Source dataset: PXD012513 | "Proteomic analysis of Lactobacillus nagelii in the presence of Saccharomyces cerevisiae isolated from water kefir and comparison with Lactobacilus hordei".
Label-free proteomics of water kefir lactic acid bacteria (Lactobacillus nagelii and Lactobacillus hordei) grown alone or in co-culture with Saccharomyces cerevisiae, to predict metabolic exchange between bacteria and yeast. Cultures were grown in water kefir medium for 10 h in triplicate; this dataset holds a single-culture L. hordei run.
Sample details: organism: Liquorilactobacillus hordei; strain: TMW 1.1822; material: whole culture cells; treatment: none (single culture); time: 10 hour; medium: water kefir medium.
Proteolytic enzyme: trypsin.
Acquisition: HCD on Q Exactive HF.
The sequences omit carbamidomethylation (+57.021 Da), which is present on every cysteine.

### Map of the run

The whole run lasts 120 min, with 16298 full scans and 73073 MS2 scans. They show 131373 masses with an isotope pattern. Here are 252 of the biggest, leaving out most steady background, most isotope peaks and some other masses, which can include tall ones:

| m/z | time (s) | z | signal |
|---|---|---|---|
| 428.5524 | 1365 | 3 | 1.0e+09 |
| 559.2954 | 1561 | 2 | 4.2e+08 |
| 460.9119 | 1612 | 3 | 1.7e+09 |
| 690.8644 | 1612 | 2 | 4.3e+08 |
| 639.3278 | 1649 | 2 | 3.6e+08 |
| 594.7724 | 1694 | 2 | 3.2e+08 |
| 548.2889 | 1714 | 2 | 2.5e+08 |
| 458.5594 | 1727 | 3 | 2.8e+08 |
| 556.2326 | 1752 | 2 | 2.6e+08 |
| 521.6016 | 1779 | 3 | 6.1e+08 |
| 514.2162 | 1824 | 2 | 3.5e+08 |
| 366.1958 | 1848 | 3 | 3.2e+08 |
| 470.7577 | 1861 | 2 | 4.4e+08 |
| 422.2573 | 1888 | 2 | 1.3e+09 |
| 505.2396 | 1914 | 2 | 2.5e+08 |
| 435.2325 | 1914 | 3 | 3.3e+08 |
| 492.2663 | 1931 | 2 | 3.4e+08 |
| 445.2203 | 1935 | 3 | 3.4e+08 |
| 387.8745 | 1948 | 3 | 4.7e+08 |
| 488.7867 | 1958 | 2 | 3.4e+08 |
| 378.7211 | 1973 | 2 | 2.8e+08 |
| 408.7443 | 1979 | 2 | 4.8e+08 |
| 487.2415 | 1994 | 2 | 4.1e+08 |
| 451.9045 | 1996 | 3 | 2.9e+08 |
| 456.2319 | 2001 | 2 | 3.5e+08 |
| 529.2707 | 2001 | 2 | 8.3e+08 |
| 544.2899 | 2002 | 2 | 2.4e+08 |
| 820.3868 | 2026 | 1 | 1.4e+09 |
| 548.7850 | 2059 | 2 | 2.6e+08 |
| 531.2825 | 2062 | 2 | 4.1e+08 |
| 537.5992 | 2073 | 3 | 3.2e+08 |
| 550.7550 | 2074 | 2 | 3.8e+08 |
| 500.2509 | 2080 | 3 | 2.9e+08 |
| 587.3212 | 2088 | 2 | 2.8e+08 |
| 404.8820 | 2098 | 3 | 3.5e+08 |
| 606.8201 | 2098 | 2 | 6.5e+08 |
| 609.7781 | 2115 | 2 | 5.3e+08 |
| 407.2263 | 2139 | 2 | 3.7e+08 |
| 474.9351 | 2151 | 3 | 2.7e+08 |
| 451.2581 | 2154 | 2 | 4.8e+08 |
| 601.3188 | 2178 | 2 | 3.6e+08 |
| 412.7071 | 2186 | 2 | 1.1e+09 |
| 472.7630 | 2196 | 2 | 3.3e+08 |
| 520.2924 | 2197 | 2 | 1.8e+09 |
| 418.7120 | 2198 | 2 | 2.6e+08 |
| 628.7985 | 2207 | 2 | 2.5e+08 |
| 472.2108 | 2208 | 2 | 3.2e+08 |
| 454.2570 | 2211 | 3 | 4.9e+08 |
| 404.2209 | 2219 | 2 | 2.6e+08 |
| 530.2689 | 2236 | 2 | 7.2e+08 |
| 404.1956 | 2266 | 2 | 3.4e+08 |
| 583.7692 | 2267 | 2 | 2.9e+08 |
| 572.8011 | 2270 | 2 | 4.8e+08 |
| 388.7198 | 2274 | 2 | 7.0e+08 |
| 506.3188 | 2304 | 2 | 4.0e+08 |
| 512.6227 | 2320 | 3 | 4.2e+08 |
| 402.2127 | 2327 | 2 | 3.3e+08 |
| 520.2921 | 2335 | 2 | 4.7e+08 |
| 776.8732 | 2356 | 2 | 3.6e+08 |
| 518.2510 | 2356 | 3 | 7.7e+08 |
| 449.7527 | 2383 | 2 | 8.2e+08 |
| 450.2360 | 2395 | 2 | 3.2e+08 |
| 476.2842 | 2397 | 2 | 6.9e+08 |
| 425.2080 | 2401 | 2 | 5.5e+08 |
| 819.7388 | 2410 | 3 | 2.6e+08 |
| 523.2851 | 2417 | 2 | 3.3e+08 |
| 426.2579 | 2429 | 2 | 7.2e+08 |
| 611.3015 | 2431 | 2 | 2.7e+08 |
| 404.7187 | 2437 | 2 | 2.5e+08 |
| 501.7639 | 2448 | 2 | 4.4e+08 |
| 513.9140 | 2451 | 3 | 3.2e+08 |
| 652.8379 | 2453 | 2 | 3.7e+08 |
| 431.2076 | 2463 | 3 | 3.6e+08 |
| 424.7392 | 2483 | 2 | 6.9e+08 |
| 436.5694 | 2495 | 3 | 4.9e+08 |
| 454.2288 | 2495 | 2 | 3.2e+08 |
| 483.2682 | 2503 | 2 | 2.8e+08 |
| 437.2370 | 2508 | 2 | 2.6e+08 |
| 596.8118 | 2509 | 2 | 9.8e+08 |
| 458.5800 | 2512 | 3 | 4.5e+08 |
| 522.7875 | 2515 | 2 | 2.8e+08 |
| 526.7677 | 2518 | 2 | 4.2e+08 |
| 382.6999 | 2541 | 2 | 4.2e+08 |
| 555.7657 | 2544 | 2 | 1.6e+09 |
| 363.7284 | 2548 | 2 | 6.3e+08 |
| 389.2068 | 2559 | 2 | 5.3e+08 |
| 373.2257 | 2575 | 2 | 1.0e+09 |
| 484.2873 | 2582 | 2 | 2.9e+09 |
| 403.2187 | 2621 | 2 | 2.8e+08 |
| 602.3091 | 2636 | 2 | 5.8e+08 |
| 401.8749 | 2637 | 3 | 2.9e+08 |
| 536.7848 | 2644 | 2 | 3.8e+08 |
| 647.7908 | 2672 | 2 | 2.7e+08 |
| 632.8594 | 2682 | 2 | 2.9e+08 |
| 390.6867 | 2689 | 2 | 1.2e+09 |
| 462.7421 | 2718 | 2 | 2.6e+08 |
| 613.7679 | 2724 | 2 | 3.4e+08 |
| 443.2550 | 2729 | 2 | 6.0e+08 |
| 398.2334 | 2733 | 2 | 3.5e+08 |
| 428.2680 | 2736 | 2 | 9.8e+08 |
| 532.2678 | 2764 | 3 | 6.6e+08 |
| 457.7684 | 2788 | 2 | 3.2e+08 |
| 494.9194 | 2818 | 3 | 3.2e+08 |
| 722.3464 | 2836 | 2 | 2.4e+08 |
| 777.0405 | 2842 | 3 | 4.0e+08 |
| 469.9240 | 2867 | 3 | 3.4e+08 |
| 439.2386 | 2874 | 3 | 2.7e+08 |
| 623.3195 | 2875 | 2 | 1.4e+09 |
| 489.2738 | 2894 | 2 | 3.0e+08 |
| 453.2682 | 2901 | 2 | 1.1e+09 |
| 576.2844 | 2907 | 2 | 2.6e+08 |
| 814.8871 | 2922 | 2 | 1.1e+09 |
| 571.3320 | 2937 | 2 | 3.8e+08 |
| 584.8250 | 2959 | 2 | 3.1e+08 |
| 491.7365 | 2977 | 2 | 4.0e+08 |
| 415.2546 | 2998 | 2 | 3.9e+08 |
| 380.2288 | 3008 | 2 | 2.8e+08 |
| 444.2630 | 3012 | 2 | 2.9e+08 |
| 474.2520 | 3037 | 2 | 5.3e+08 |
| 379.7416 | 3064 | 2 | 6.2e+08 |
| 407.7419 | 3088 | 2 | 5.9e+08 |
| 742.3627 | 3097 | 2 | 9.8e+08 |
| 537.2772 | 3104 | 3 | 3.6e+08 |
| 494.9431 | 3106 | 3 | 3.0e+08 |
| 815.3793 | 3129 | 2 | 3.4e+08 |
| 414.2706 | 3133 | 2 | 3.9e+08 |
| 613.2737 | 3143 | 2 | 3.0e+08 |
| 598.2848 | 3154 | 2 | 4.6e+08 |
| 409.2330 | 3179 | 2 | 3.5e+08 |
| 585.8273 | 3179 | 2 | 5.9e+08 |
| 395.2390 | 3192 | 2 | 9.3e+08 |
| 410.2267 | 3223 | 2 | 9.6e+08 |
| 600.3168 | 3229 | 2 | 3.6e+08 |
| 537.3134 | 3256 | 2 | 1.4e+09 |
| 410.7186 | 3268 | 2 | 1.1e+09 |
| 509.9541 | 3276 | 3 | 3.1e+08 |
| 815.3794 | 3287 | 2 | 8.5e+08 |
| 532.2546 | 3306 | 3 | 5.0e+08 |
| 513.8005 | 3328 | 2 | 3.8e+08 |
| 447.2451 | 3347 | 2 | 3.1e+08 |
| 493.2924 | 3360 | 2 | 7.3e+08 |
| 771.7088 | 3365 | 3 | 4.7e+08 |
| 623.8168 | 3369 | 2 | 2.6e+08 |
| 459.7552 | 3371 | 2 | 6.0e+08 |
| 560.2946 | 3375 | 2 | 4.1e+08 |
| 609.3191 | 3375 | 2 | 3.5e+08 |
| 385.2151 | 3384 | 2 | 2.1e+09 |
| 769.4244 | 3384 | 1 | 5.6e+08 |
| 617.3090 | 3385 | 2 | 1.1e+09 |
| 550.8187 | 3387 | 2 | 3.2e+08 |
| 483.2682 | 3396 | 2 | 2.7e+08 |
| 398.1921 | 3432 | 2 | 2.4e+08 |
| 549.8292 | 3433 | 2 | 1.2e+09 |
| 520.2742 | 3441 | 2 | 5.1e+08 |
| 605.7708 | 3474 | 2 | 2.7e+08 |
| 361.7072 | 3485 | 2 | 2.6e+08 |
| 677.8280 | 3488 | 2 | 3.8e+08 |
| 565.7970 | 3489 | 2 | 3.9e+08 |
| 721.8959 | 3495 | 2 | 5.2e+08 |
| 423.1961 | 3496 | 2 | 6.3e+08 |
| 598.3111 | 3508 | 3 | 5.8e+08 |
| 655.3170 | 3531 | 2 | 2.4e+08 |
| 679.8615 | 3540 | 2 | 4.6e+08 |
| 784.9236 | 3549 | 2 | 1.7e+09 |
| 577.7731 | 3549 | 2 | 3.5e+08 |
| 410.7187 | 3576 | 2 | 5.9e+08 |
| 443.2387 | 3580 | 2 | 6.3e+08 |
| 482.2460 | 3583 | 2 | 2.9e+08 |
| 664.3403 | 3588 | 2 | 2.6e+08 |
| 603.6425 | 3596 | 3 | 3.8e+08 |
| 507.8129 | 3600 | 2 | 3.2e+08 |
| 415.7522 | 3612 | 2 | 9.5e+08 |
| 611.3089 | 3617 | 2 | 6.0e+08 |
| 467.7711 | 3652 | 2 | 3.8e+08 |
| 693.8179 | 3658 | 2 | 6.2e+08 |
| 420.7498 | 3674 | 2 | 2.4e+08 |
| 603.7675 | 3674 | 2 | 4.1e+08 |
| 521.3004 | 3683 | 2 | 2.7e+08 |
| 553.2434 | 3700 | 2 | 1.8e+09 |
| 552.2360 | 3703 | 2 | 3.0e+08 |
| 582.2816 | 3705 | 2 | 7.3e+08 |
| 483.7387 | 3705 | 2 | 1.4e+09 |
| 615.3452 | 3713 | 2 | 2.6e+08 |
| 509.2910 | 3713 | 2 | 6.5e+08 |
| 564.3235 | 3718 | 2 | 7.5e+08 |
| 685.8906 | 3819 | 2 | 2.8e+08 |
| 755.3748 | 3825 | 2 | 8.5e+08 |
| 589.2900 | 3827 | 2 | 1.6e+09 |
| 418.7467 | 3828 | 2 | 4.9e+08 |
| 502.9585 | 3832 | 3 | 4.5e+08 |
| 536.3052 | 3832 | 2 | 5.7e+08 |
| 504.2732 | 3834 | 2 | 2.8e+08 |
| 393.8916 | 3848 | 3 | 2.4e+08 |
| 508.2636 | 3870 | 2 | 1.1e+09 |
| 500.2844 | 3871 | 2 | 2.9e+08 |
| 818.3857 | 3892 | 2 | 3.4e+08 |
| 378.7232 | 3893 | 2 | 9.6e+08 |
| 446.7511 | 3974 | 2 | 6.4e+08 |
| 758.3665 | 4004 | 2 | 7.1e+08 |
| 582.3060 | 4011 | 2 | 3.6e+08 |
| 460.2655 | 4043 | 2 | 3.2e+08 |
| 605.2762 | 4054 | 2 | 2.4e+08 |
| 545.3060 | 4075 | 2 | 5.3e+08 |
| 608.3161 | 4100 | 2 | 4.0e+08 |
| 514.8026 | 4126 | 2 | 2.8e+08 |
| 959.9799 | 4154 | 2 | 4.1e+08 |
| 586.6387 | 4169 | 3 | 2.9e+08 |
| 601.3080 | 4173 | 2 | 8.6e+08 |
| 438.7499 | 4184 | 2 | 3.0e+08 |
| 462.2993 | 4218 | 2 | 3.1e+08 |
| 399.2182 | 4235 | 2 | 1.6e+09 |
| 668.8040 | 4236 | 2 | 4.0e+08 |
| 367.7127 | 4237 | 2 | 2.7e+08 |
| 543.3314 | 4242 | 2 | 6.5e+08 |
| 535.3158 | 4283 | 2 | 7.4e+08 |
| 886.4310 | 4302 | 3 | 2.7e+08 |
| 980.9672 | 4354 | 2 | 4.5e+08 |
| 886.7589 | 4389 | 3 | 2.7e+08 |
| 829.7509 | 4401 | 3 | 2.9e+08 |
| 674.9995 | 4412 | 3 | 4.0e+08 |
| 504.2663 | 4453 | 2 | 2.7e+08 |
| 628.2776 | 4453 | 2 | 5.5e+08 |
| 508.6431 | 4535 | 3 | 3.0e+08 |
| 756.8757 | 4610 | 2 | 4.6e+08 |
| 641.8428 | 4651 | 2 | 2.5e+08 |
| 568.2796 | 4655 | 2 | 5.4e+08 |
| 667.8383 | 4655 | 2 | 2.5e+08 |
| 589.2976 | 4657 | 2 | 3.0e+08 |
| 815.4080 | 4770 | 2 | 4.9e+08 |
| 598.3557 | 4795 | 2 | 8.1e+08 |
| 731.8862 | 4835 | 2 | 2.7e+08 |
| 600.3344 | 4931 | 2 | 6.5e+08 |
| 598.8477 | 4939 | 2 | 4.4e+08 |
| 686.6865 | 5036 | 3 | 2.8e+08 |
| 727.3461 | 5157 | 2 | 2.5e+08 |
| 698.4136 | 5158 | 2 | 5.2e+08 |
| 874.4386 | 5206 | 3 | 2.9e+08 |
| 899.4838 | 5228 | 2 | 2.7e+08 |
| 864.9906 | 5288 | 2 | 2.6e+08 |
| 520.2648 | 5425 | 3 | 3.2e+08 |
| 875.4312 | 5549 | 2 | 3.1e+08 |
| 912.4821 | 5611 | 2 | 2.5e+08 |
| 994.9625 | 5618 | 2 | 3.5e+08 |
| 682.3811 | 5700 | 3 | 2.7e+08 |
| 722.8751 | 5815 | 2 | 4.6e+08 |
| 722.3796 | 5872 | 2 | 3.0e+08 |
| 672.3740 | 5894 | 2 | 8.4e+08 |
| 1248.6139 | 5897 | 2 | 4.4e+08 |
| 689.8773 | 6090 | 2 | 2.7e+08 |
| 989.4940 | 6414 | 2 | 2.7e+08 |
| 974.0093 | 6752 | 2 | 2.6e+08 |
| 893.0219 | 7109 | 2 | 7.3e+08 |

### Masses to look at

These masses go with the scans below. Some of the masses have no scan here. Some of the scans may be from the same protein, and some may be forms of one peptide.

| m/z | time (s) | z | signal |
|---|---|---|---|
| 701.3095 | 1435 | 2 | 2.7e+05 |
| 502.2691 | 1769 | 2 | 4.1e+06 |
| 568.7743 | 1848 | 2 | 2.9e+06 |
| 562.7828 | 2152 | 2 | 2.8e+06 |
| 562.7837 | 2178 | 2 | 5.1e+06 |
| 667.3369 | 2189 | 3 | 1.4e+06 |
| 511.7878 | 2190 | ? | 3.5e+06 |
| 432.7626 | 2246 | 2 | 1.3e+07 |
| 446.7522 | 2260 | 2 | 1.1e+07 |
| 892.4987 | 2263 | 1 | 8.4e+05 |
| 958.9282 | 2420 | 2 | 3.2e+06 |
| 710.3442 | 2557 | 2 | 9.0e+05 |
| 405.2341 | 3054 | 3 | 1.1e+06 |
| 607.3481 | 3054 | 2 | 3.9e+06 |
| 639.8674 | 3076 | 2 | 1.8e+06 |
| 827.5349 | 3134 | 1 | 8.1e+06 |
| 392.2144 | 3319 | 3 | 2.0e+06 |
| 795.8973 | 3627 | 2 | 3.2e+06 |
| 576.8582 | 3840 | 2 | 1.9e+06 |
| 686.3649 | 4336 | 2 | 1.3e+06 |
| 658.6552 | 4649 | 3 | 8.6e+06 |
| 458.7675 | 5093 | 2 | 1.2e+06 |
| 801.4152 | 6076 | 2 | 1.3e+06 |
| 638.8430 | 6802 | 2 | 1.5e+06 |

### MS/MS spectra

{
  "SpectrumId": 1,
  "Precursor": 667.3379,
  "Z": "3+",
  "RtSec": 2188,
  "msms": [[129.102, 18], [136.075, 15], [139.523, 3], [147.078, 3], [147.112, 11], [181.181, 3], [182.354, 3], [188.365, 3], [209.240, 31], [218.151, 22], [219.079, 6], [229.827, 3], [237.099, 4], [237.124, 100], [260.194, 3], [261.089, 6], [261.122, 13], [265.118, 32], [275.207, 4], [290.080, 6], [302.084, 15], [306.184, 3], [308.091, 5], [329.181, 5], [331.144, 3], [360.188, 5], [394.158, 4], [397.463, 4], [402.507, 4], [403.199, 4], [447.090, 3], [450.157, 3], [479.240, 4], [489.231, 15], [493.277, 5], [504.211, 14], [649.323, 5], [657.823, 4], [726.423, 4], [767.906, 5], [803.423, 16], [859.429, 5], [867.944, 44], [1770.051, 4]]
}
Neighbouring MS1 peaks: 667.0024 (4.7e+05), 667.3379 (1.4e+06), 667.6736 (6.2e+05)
Peak annotations: 147.11: y1 +K, 275.21: y2 +K, 767.91: y14^2, 803.42: y15^2 +A, 867.94: y16^2 +E, 265.12: b2 +TY, 394.16: b3 +E, 129.10: y1-H2O, 859.43: y16-NH3^2, 237.12: a2, 136.08: imm. Y
Peptide: TYEANTSSAESNKDILKK isolated at M+1
How sure: fairly confident, 90%
Source protein: Flagellar basal-body rod protein FlgC (flgC, A0A0A7RHL8, Liquorilactobacillus hordei)

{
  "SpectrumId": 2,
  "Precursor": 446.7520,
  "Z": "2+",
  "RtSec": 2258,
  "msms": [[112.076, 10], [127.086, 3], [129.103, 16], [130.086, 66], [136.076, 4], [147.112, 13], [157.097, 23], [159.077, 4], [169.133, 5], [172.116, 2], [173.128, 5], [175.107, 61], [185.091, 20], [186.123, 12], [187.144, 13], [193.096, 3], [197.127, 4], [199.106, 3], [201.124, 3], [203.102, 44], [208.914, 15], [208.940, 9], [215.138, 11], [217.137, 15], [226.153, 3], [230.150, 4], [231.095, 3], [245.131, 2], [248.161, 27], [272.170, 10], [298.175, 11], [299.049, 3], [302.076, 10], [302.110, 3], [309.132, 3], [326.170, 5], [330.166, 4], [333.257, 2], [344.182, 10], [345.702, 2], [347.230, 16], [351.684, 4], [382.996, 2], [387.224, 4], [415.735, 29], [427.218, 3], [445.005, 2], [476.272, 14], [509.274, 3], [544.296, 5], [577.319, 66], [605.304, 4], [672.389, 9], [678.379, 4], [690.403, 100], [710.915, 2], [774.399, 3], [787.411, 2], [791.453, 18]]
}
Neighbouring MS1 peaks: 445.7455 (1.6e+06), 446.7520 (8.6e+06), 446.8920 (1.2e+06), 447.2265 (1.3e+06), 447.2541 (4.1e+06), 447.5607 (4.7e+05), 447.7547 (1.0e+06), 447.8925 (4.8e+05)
Peak annotations: 147.11: y1 +K, 248.16: y2 +T, 476.27: y4 +DL, 577.32: y5 +T, 678.38: y6 +T, 215.14: b2 +LT, 129.10: y1-H2O, 130.09: y1-NH3, 230.15: y2-H2O, 197.13: b2-H2O, 298.18: b3-H2O, 187.14: a2, 330.17: TDL internal
Peptide: LTTTDLTK
How sure: fairly confident, 85%
Competing matches: another sequence or form (doubtful, 15%)
Source protein: ABC transporter ATP-binding protein (BSQ50_05005, A0A3Q8CBR1, Liquorilactobacillus nagelii)

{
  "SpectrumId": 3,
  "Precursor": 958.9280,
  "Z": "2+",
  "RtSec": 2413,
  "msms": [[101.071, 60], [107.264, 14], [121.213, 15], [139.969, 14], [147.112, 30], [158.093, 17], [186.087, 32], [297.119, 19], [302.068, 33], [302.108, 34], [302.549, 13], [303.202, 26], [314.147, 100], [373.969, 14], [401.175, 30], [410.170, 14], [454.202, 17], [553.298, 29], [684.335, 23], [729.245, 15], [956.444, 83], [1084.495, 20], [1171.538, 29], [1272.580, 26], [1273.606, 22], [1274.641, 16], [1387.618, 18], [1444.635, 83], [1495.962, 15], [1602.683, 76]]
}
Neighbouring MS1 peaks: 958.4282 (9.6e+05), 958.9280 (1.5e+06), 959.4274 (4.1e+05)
Peak annotations: 147.11: y1 +K, 303.20: y3 +GV, 553.30: y5 +SY, 684.34: y6 +M, 956.44: y9 +GSQ, 1084.50: y10 +Q, 1171.54: y11 +S, 1272.58: y12 +T, 1387.62: y13 +D, 1444.64: y14 +G, 1602.68: y16 +SA, 186.09: b2 +NA, 314.15: b3 +Q, 401.18: b4 +S, 297.12: b3-NH3, 454.20: b5-H2O, 158.09: a2, 101.07: imm. Q
Peptide: NAQSAGDTSQGSQMSYGVK isolated at M+1
How sure: confident, 99%
Source protein: Flagellar basal-body rod protein FlgC (flgC, A0A0A7RHL8, Liquorilactobacillus hordei)

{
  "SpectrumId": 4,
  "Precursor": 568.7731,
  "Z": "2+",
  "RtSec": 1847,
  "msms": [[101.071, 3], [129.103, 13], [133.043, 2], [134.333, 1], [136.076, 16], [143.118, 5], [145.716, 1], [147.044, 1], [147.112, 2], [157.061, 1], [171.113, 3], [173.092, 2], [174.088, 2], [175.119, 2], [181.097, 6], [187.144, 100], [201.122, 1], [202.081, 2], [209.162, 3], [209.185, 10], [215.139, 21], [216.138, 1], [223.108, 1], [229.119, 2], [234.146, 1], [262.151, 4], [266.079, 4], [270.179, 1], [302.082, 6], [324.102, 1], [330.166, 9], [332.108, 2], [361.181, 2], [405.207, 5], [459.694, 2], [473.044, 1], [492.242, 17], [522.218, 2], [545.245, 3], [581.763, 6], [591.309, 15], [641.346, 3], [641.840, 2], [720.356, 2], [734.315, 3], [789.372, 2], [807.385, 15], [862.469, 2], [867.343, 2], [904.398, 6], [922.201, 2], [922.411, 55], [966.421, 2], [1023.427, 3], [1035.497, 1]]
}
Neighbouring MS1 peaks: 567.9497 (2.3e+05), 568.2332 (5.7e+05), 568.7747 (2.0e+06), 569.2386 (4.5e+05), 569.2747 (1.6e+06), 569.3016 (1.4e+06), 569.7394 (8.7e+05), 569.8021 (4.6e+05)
Peak annotations: 175.12: y1 +R, 405.21: y3 +TE, 720.36: y6 +DVT, 807.39: y7 +S, 201.12: b2 +IS, 330.17: b3 +E, 789.37: y7-H2O
Peptide: ISESDVTTER
How sure: fairly confident, 90%
Source protein: Pre-mRNA-splicing factor NTR2 (NTR2, P36118, Saccharomyces cerevisiae)

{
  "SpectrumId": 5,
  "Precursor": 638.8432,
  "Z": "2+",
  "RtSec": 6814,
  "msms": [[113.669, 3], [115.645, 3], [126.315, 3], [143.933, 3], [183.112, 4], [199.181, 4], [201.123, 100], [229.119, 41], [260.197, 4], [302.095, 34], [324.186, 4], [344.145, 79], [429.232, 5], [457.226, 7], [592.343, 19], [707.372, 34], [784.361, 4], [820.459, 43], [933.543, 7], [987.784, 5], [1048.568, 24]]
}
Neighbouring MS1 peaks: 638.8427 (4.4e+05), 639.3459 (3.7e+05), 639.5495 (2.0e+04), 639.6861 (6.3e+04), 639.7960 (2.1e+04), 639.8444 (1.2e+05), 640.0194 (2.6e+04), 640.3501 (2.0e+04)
Peak annotations: 260.20: y2 +LK, 592.34: y5 +GFQ, 707.37: y6 +D, 820.46: y7 +L, 933.54: y8 +I, 1048.57: y9 +D, 229.12: b2 +DL, 344.15: b3 +D, 457.23: b4 +I, 201.12: a2, 429.23: a4
Peptide: DLDILDGFQLK
How sure: confident, 99%
Source protein: Probable cell division protein WhiA (whiA, A0A3Q8CBM3, Liquorilactobacillus hordei)

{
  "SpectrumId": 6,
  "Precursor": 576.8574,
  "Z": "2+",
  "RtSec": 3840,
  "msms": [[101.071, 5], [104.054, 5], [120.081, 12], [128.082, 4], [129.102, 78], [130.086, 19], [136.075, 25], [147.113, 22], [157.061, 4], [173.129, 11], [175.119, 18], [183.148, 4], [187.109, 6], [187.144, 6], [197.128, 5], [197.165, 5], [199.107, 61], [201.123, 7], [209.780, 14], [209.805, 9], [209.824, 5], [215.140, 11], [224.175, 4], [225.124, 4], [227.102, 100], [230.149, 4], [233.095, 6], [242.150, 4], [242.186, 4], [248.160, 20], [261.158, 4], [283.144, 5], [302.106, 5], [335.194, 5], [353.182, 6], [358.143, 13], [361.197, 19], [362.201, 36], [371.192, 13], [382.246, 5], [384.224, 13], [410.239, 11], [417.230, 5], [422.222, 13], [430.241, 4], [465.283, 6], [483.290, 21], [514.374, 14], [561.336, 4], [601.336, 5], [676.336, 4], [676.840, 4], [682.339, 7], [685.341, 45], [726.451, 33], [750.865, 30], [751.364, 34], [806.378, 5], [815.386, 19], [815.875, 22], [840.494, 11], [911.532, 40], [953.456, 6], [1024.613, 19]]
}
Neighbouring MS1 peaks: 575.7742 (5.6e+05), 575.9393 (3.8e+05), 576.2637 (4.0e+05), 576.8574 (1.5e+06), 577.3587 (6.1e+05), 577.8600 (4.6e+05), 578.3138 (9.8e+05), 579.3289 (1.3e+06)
Peak annotations: 175.12: y1 +R, 514.37: y4 +LLI, 726.45: y6 +PD, 840.49: y7 +N, 911.53: y8 +A, 1024.61: y9 +L, 242.19: b2 +KL, 224.18: b2-H2O, 410.24: b4-NH3
Peptide: KLANPDLLIR
How sure: confident, 99%
Source protein: Isoprenyl transferase (BSQ49_06730, A0A3S6QUN1, Liquorilactobacillus hordei)

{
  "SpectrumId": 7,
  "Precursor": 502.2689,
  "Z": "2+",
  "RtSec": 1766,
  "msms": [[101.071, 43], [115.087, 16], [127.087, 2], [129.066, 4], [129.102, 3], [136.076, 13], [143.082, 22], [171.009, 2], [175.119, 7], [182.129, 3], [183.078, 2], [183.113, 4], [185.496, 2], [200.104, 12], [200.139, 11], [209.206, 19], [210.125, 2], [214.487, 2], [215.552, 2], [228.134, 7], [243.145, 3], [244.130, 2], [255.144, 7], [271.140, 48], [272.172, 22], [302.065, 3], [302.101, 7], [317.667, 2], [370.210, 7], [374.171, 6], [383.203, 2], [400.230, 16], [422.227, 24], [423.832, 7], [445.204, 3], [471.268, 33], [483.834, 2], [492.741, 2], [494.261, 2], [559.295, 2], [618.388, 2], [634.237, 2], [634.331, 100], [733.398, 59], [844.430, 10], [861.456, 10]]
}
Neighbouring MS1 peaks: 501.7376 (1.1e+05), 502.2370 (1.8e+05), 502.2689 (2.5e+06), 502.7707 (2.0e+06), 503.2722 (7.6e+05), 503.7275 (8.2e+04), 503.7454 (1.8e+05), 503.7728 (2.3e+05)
Peak annotations: 175.12: y1 +R, 272.17: y2 +P, 400.23: y3 +Q, 471.27: y4 +A, 634.33: y5 +Y, 317.67: y5^2, 733.40: y6 +V, 861.46: y7 +Q, 143.08: b2 +AA, 271.14: b3 +Q, 370.21: b4 +V, 255.14: y2-NH3, 383.20: y3-NH3, 844.43: y7-NH3, 115.09: a2, 243.15: a3, 200.10: AQ internal, 200.14: QV-CO internal, 228.13: QV internal, 101.07: imm. Q, 136.08: imm. Y
Peptide: AAQVYAQPR
How sure: confident, 99%
Source protein: Flagella synthesis protein (BSQ49_10850, A0A3Q8CAF0, Liquorilactobacillus hordei)

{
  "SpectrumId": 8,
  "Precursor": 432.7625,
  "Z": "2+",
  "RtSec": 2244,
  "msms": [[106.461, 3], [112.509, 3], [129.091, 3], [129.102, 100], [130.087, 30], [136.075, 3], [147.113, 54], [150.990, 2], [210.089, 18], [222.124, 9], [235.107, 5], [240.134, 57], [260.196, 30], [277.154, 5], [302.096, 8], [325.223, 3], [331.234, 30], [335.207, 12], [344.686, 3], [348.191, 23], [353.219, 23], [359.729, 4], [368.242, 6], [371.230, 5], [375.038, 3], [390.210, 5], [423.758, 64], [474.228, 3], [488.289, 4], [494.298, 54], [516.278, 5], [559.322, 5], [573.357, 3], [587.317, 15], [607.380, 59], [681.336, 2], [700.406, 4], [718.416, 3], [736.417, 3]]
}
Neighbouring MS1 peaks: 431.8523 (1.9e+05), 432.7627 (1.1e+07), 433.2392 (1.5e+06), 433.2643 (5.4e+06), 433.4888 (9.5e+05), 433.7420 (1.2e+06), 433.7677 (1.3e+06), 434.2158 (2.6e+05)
Peak annotations: 147.11: y1 +K, 260.20: y2 +L, 331.23: y3 +A, 494.30: y4 +Y, 607.38: y5 +I, 368.24: y6^2 +K, 371.23: b3 +EKI, 718.42: b6 +YAL, 129.10: y1-H2O, 130.09: y1-NH3, 359.73: y6-NH3^2, 240.13: b2-H2O, 353.22: b3-H2O, 516.28: b4-H2O, 587.32: b5-H2O, 700.41: b6-H2O, 423.76: precursor-H2O^2, 235.11: YA internal, 277.15: IY internal, 348.19: IYA internal, 136.08: imm. Y
Peptide: EKIYALK
How sure: fairly confident, 90%

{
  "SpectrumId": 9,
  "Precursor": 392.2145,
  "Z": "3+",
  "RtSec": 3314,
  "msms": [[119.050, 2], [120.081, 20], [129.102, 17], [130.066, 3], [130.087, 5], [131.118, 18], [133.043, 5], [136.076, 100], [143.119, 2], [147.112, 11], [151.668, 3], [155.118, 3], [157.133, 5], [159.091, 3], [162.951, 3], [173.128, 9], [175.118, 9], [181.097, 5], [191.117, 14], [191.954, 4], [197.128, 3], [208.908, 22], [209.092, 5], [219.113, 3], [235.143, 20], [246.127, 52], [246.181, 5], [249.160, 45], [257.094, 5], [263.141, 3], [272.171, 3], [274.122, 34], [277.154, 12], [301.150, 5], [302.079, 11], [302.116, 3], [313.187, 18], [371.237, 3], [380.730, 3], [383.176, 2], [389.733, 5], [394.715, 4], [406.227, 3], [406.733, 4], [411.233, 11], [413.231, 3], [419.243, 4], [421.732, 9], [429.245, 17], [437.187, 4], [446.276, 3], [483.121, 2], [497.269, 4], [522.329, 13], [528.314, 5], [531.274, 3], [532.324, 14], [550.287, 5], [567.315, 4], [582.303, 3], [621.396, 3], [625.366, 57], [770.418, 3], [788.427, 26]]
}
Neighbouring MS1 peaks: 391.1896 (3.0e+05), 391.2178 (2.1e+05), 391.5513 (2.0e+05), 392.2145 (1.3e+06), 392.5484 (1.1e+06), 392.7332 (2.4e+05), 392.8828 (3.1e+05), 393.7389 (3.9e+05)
Peak annotations: 147.11: y1 +K, 625.37: y7, 313.19: y7^2, 788.43: y8 +Y, 394.72: y8^2, 274.12: b3 +AAM, 129.10: y1-H2O, 130.09: y1-NH3, 246.13: a3, 249.16: LY-CO internal, 277.15: LY internal, 136.08: imm. Y
Peptide: AAMLYGPPGIGK
How sure: fairly confident, 85%
Competing matches: another sequence or form (doubtful, 15%)
Source protein: Replication factor C subunit 1 (RFC1, P38630, Saccharomyces cerevisiae)

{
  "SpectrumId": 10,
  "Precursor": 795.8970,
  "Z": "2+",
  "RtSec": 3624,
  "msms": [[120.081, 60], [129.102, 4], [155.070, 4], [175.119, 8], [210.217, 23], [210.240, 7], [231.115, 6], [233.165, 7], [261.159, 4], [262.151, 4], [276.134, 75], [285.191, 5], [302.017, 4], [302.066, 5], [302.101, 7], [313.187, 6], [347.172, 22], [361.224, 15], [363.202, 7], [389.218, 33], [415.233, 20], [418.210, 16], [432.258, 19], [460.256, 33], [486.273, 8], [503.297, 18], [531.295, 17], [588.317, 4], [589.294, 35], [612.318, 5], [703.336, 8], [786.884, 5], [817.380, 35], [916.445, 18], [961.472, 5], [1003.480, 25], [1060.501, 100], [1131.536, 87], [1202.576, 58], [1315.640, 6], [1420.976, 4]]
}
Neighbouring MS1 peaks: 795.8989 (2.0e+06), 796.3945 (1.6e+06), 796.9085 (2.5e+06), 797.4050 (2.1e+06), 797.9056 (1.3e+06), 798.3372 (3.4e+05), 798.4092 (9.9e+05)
Peak annotations: 175.12: y1 +R, 262.15: y2 +S, 363.20: y3 +T, 589.29: y5 +PE, 703.34: y6 +N, 817.38: y7 +N, 916.45: y8 +V, 1003.48: y9 +S, 1060.50: y10 +G, 1131.54: y11 +A, 1202.58: y12 +A, 276.13: b3 +GAF, 389.22: b4 +L, 460.26: b5 +A, 531.30: b6 +A, 588.32: b7 +G, 361.22: a4, 432.26: a5, 503.30: a6, 786.88: precursor-H2O^2, 233.17: FL-CO internal, 261.16: FL internal, 313.19: LAAG internal, 120.08: imm. F
Peptide: GAFLAAGSVNNPETSR
How sure: confident, 99%
Source protein: Probable cell division protein WhiA (whiA, A0A3Q8CBM3, Liquorilactobacillus hordei)

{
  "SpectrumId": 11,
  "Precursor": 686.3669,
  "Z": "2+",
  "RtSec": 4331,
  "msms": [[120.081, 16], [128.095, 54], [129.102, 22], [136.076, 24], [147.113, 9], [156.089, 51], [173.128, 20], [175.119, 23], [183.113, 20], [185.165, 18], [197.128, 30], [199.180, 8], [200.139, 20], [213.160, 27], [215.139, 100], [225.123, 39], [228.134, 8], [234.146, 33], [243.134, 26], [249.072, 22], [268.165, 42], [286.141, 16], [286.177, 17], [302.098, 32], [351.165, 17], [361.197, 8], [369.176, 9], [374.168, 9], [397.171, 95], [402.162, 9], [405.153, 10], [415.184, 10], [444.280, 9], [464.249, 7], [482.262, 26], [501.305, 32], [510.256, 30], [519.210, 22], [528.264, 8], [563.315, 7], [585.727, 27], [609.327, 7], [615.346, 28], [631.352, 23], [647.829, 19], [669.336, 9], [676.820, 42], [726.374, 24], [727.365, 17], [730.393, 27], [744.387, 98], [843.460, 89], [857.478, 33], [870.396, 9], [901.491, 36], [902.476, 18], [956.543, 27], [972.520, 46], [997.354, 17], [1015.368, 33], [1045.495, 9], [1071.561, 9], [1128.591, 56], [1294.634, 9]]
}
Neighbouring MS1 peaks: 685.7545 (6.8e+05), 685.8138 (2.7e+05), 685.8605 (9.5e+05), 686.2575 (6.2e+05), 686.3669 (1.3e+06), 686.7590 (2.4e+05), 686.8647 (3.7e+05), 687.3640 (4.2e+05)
Peak annotations: 147.11: y1 +K, 234.15: y2 +S, 444.28: y4 +PI, 501.31: y5 +G, 615.35: y6 +N, 744.39: y7 +E, 843.46: y8 +V, 956.54: y9 +L, 1071.56: y10 +D, 1128.59: y11 +G, 243.13: b2 +EL, 415.18: b4 +GD, 528.26: b5 +L, 129.10: y1-H2O, 726.37: y7-H2O, 727.37: y7-NH3, 225.12: b2-H2O, 397.17: b4-H2O, 510.26: b5-H2O, 609.33: b6-H2O, 215.14: a2, 185.17: LV-CO internal, 213.16: LV internal, 268.17: GPI internal, 286.14: LGD internal
Peptide: ELGDLVENGPISK isolated at M+1
How sure: confident, 99%
Source protein: Probable cell division protein WhiA (whiA, A0A3Q8CBM3, Liquorilactobacillus hordei)

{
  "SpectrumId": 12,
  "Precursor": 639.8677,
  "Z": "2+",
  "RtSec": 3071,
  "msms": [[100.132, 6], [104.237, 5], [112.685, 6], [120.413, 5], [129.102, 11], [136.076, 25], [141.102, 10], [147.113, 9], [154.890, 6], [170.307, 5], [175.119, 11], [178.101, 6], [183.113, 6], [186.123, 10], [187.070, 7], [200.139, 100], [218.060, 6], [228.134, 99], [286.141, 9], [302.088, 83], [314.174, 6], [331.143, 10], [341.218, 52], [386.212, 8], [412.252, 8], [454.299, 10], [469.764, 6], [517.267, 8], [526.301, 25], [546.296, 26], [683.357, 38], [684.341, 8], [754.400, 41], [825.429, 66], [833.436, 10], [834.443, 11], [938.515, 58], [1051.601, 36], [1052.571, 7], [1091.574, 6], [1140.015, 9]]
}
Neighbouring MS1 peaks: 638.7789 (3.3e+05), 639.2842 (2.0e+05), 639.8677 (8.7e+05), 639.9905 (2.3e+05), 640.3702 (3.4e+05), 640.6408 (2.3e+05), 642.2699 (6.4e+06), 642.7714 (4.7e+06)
Peak annotations: no assignments
Peptide: no peptide assigned

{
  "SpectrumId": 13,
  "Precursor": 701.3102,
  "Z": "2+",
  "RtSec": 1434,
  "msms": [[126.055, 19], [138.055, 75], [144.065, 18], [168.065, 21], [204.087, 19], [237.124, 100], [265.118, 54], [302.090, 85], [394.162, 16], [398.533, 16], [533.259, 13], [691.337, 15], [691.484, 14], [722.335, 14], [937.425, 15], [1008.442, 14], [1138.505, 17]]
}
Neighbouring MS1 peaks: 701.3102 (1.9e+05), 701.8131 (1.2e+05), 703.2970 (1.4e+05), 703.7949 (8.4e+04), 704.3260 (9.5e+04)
Peak annotations: 722.34: y7, 937.43: y9 +NT, 265.12: b2 +TY, 394.16: b3 +E, 237.12: a2
Peptide: TYEANTSSAESNK
How sure: fairly confident, 90%
Source protein: Flagellar basal-body rod protein FlgC (flgC, A0A0A7RHL8, Liquorilactobacillus hordei)

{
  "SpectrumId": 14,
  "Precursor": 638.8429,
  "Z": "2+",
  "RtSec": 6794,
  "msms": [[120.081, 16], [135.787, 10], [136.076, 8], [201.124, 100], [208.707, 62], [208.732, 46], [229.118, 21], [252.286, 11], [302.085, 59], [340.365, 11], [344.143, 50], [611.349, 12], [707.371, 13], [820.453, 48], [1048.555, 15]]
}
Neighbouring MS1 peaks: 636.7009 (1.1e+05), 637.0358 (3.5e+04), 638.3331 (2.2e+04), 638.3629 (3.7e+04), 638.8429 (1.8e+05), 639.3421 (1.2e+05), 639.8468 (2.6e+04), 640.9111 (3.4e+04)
Same precursor as scan 5 and at about the same time. Recurring here: that scan's b2, b3, y6, y7 and y9.
Peak annotations: 707.37: y6, 820.45: y7 +L, 1048.56: y9 +DI, 229.12: b2 +DL, 344.14: b3 +D, 201.12: a2, 120.08: imm. F
Peptide: DLDILDGFQLK
How sure: fairly confident, 90%
Source protein: Probable cell division protein WhiA (whiA, A0A3Q8CBM3, Liquorilactobacillus hordei)

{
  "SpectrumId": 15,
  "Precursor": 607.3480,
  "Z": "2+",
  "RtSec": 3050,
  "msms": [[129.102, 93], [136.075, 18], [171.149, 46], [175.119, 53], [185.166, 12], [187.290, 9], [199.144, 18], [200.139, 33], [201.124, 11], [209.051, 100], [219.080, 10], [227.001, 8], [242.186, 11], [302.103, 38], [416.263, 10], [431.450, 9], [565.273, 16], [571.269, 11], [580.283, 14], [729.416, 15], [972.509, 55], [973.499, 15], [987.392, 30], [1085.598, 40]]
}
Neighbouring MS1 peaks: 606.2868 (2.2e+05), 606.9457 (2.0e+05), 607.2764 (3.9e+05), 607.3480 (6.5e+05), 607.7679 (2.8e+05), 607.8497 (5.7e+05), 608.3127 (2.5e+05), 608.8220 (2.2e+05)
Peak annotations: 175.12: y1 +R, 416.26: y3 +QL, 729.42: y6 +LAE, 972.51: y8 +NE, 1085.60: y9 +I, 242.19: b2 +KI
Peptide: KINELAEQLR
How sure: confident, 99%
Source protein: Probable cell division protein WhiA (whiA, A0A3Q8CBM3, Liquorilactobacillus hordei)

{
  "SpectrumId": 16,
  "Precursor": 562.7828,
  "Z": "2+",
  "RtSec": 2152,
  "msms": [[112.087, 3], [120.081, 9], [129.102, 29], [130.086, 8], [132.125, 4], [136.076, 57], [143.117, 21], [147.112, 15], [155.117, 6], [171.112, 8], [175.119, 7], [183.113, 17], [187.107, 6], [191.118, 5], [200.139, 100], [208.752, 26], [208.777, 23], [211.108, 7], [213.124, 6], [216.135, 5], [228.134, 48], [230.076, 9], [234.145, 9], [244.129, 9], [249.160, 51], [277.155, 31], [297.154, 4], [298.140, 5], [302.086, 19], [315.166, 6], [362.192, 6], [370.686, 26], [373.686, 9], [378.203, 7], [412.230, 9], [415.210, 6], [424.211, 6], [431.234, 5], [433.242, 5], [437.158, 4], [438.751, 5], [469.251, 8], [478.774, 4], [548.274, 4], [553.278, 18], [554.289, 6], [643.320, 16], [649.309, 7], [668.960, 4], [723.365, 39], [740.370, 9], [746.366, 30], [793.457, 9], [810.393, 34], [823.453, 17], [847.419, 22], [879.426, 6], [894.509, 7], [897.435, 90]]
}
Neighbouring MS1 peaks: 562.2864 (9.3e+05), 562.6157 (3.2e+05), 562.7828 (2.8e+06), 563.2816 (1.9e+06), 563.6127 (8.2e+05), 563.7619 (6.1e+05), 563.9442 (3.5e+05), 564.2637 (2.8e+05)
Peak annotations: 147.11: y1 +K, 234.15: y2 +S, 723.37: y7, 362.19: y7^2, 810.39: y8 +S, 897.44: y9 +S, 228.13: b2 +NL, 315.17: b3 +S, 129.10: y1-H2O, 130.09: y1-NH3, 216.14: y2-H2O, 879.43: y9-H2O, 211.11: b2-NH3, 297.15: b3-H2O, 298.14: b3-NH3, 200.14: a2, 136.08: imm. Y
Peptide: NLSSPAGTYSK
How sure: confident, 99%
Source protein: Flagella synthesis protein (BSQ49_10850, A0A3Q8CAF0, Liquorilactobacillus hordei)

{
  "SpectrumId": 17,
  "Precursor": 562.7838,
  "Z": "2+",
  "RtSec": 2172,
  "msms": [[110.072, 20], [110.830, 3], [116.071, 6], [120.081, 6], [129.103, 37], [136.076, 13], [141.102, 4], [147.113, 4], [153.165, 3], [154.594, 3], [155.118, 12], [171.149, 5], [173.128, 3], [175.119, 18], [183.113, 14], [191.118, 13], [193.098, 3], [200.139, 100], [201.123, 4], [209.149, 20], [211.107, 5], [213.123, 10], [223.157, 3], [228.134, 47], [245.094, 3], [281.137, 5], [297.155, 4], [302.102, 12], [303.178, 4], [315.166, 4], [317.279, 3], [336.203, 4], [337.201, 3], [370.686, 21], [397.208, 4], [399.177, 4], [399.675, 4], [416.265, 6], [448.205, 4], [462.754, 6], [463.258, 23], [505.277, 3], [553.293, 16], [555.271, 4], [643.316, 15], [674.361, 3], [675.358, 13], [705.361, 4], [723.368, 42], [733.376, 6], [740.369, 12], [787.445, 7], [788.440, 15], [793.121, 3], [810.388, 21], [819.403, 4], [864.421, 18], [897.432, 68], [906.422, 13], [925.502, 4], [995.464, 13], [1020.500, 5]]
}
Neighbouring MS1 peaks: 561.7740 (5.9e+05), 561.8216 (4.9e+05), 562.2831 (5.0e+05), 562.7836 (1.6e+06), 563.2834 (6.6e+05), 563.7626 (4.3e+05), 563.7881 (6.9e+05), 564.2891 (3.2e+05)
The same precursor as scan 16 and at about the same time. The peaks in common include that scan's b2, b3, y1, y7 and y9.
Peak annotations: 147.11: y1 +K, 397.21: y3 +YS, 555.27: y5 +GT, 723.37: y7 +PA, 897.43: y9 +SS, 228.13: b2 +NL, 315.17: b3 +S, 129.10: y1-H2O, 705.36: y7-H2O, 211.11: b2-NH3, 297.16: b3-H2O, 200.14: a2, 173.13: LS-CO internal, 183.11: LS-H2O internal, 201.12: LS internal, 136.08: imm. Y
Peptide: NLSSPAGTYSK
How sure: confident, 99%
Source protein: Flagella synthesis protein (BSQ49_10850, A0A3Q8CAF0, Liquorilactobacillus hordei)

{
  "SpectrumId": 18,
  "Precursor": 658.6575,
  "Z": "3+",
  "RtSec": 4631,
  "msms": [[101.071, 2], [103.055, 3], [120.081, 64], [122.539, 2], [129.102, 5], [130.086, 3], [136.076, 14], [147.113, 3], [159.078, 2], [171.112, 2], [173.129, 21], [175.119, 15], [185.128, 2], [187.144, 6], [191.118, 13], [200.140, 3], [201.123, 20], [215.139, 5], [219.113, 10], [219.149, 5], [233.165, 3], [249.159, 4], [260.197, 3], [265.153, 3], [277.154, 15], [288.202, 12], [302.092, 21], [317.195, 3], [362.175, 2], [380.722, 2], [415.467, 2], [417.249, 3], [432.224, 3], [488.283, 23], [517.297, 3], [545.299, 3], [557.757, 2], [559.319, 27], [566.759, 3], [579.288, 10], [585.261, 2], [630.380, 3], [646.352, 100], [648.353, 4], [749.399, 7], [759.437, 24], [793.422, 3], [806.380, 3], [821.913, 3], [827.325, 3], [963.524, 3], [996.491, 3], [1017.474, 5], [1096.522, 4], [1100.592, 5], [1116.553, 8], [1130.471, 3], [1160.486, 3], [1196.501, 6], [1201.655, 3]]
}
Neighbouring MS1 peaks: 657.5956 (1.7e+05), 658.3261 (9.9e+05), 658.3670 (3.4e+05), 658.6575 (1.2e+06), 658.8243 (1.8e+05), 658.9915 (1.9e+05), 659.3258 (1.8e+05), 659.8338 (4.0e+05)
Peak annotations: no assignments
Peptide: unassigned

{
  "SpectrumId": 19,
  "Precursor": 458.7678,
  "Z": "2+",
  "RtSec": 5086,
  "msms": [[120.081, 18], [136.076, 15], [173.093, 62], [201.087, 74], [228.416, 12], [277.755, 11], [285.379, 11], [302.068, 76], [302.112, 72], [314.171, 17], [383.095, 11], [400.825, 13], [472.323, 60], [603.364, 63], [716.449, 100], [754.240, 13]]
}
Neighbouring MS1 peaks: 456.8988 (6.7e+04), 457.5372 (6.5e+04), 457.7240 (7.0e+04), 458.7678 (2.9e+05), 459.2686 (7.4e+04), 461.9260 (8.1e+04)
Peak annotations: 472.32: y4, 603.36: y5 +M, 716.45: y6 +L, 201.09: b2 +AE, 314.17: b3 +L, 173.09: a2
Peptide: AELMALIR
How sure: fairly confident, 90%
Source protein: Probable cell division protein WhiA (whiA, A0A3Q8CBM3, Liquorilactobacillus hordei)

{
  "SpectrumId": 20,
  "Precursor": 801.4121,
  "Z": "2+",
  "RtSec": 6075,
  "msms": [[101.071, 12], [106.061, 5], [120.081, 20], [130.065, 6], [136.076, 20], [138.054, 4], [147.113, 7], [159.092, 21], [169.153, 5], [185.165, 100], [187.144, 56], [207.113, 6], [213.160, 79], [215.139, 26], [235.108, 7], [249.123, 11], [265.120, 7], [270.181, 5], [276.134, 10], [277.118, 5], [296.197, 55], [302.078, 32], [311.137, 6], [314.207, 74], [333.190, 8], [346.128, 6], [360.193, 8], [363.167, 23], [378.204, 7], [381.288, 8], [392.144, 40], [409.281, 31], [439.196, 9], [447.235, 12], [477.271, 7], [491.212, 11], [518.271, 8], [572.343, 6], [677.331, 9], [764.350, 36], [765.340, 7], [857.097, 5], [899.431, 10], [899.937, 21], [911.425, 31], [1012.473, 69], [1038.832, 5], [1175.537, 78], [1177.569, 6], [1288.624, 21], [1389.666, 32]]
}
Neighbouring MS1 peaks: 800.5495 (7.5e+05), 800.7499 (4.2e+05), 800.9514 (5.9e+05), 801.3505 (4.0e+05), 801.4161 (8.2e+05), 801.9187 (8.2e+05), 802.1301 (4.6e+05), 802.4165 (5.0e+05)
Peak annotations: 147.11: y1 +K, 333.19: y2 +W, 447.24: y3 +N, 677.33: y5 +TE, 764.35: y6 +S, 911.43: y7 +F, 1012.47: y8 +T, 1175.54: y9 +Y, 1288.62: y10 +L, 1389.67: y11 +T, 213.16: b2 +VL, 314.21: b3 +T, 296.20: b3-H2O, 409.28: b4-H2O, 572.34: b5-H2O, 185.17: a2, 187.14: LT-CO internal, 207.11: FS-CO internal, 215.14: LT internal, 235.11: FS internal, 249.12: TF internal, 265.12: YT internal, 360.19: TLY-H2O internal, 378.20: TLY internal, 120.08: imm. F, 136.08: imm. Y, 159.09: imm. W
Peptide: VLTLYTFSTENWK
How sure: confident, 99%
Source protein: Isoprenyl transferase (BSQ49_06730, A0A3S6QUN1, Liquorilactobacillus hordei)

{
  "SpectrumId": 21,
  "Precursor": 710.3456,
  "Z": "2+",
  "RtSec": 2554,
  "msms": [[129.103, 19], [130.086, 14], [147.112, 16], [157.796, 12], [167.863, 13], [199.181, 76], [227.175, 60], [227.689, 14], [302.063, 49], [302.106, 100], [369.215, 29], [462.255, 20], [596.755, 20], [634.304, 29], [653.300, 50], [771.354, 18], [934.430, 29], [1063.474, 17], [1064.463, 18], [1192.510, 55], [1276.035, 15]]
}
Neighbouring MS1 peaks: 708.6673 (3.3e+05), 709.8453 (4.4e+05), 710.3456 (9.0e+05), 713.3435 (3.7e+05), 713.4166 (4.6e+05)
Peak annotations: 147.11: y1 +K, 462.26: y4 +VSE, 634.30: y6 +GD, 934.43: y8 +YH, 1063.47: y9 +E, 1192.51: y10 +E, 596.76: y10^2, 653.30: y11^2 +L, 227.18: b2 +IL, 129.10: y1-H2O, 130.09: y1-NH3, 199.18: a2
Peptide: ILEEYHGDVSEK isolated at M+1
How sure: confident, 99%
Source protein: Flagella synthesis protein (BSQ49_10850, A0A3Q8CAF0, Liquorilactobacillus hordei)

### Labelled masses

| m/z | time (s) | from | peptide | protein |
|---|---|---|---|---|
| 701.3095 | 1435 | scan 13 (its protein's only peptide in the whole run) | TYEANTSSAESNK | flgC (rests on one peptide) |
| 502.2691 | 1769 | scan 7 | AAQVYAQPR | Flagella synthesis protein (A0A3Q8CAF0) |
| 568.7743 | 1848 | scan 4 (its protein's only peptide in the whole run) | ISESDVTTER | NTR2 (rests on one peptide) |
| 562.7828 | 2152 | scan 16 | NLSSPAGTYSK | Flagella synthesis protein (A0A3Q8CAF0) |
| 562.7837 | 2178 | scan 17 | NLSSPAGTYSK | Flagella synthesis protein (A0A3Q8CAF0) |
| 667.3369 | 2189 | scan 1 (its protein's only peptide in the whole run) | TYEANTSSAESNKDILKK isolated at M+1 | flgC (rests on one peptide) |
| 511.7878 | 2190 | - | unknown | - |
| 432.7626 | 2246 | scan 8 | EKIYALK | - |
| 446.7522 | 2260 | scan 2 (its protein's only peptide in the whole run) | LTTTDLTK | ABC transporter ATP-binding protein (A0A3Q8CBR1) (rests on one peptide) |
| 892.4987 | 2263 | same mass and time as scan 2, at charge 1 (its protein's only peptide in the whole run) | LTTTDLTK | ABC transporter ATP-binding protein (A0A3Q8CBR1) (rests on one peptide) |
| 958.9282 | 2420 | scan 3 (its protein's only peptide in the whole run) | NAQSAGDTSQGSQMSYGVK isolated at M+1 | flgC (rests on one peptide) |
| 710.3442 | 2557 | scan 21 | ILEEYHGDVSEK isolated at M+1 | Flagella synthesis protein (A0A3Q8CAF0) |
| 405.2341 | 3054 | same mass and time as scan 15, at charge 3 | KINELAEQLR | whiA |
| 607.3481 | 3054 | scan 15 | KINELAEQLR | whiA |
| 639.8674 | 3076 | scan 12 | unknown | - |
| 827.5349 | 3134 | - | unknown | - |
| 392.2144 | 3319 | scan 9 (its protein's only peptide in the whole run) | AAMLYGPPGIGK | RFC1 (rests on one peptide) |
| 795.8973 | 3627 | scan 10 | GAFLAAGSVNNPETSR | whiA |
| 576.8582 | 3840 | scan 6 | KLANPDLLIR | Isoprenyl transferase (A0A3S6QUN1) |
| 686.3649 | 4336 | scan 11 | ELGDLVENGPISK isolated at M+1 | whiA |
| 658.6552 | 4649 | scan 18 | unknown | - |
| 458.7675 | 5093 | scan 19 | AELMALIR | whiA |
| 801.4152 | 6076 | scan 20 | VLTLYTFSTENWK | Isoprenyl transferase (A0A3S6QUN1) |
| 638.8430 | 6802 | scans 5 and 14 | DLDILDGFQLK | whiA |

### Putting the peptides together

- Scans 1, 3 and 13: 3 peptides of Flagellar basal-body rod protein FlgC (flgC, A0A0A7RHL8, Liquorilactobacillus hordei). These scans cover residues 55-73 and 120-137 of its 144 residues.
- Scans 5, 10, 11, 14, 15 and 19: 5 peptides of Probable cell division protein WhiA (whiA, A0A3Q8CBM3, Liquorilactobacillus hordei). These scans cover residues 23-30, 99-109, 129-144, 277-289 and 298-307 of its 314 residues.
- Scans 6 and 20: 2 peptides of Isoprenyl transferase (BSQ49_06730, A0A3S6QUN1, Liquorilactobacillus hordei). These scans cover residues 71-83 and 195-204 of its 259 residues.
- Scans 7, 16, 17 and 21: 3 peptides of Flagella synthesis protein (BSQ49_10850, A0A3Q8CAF0, Liquorilactobacillus hordei). These scans cover residues 45-56 and 92-111 of its 119 residues.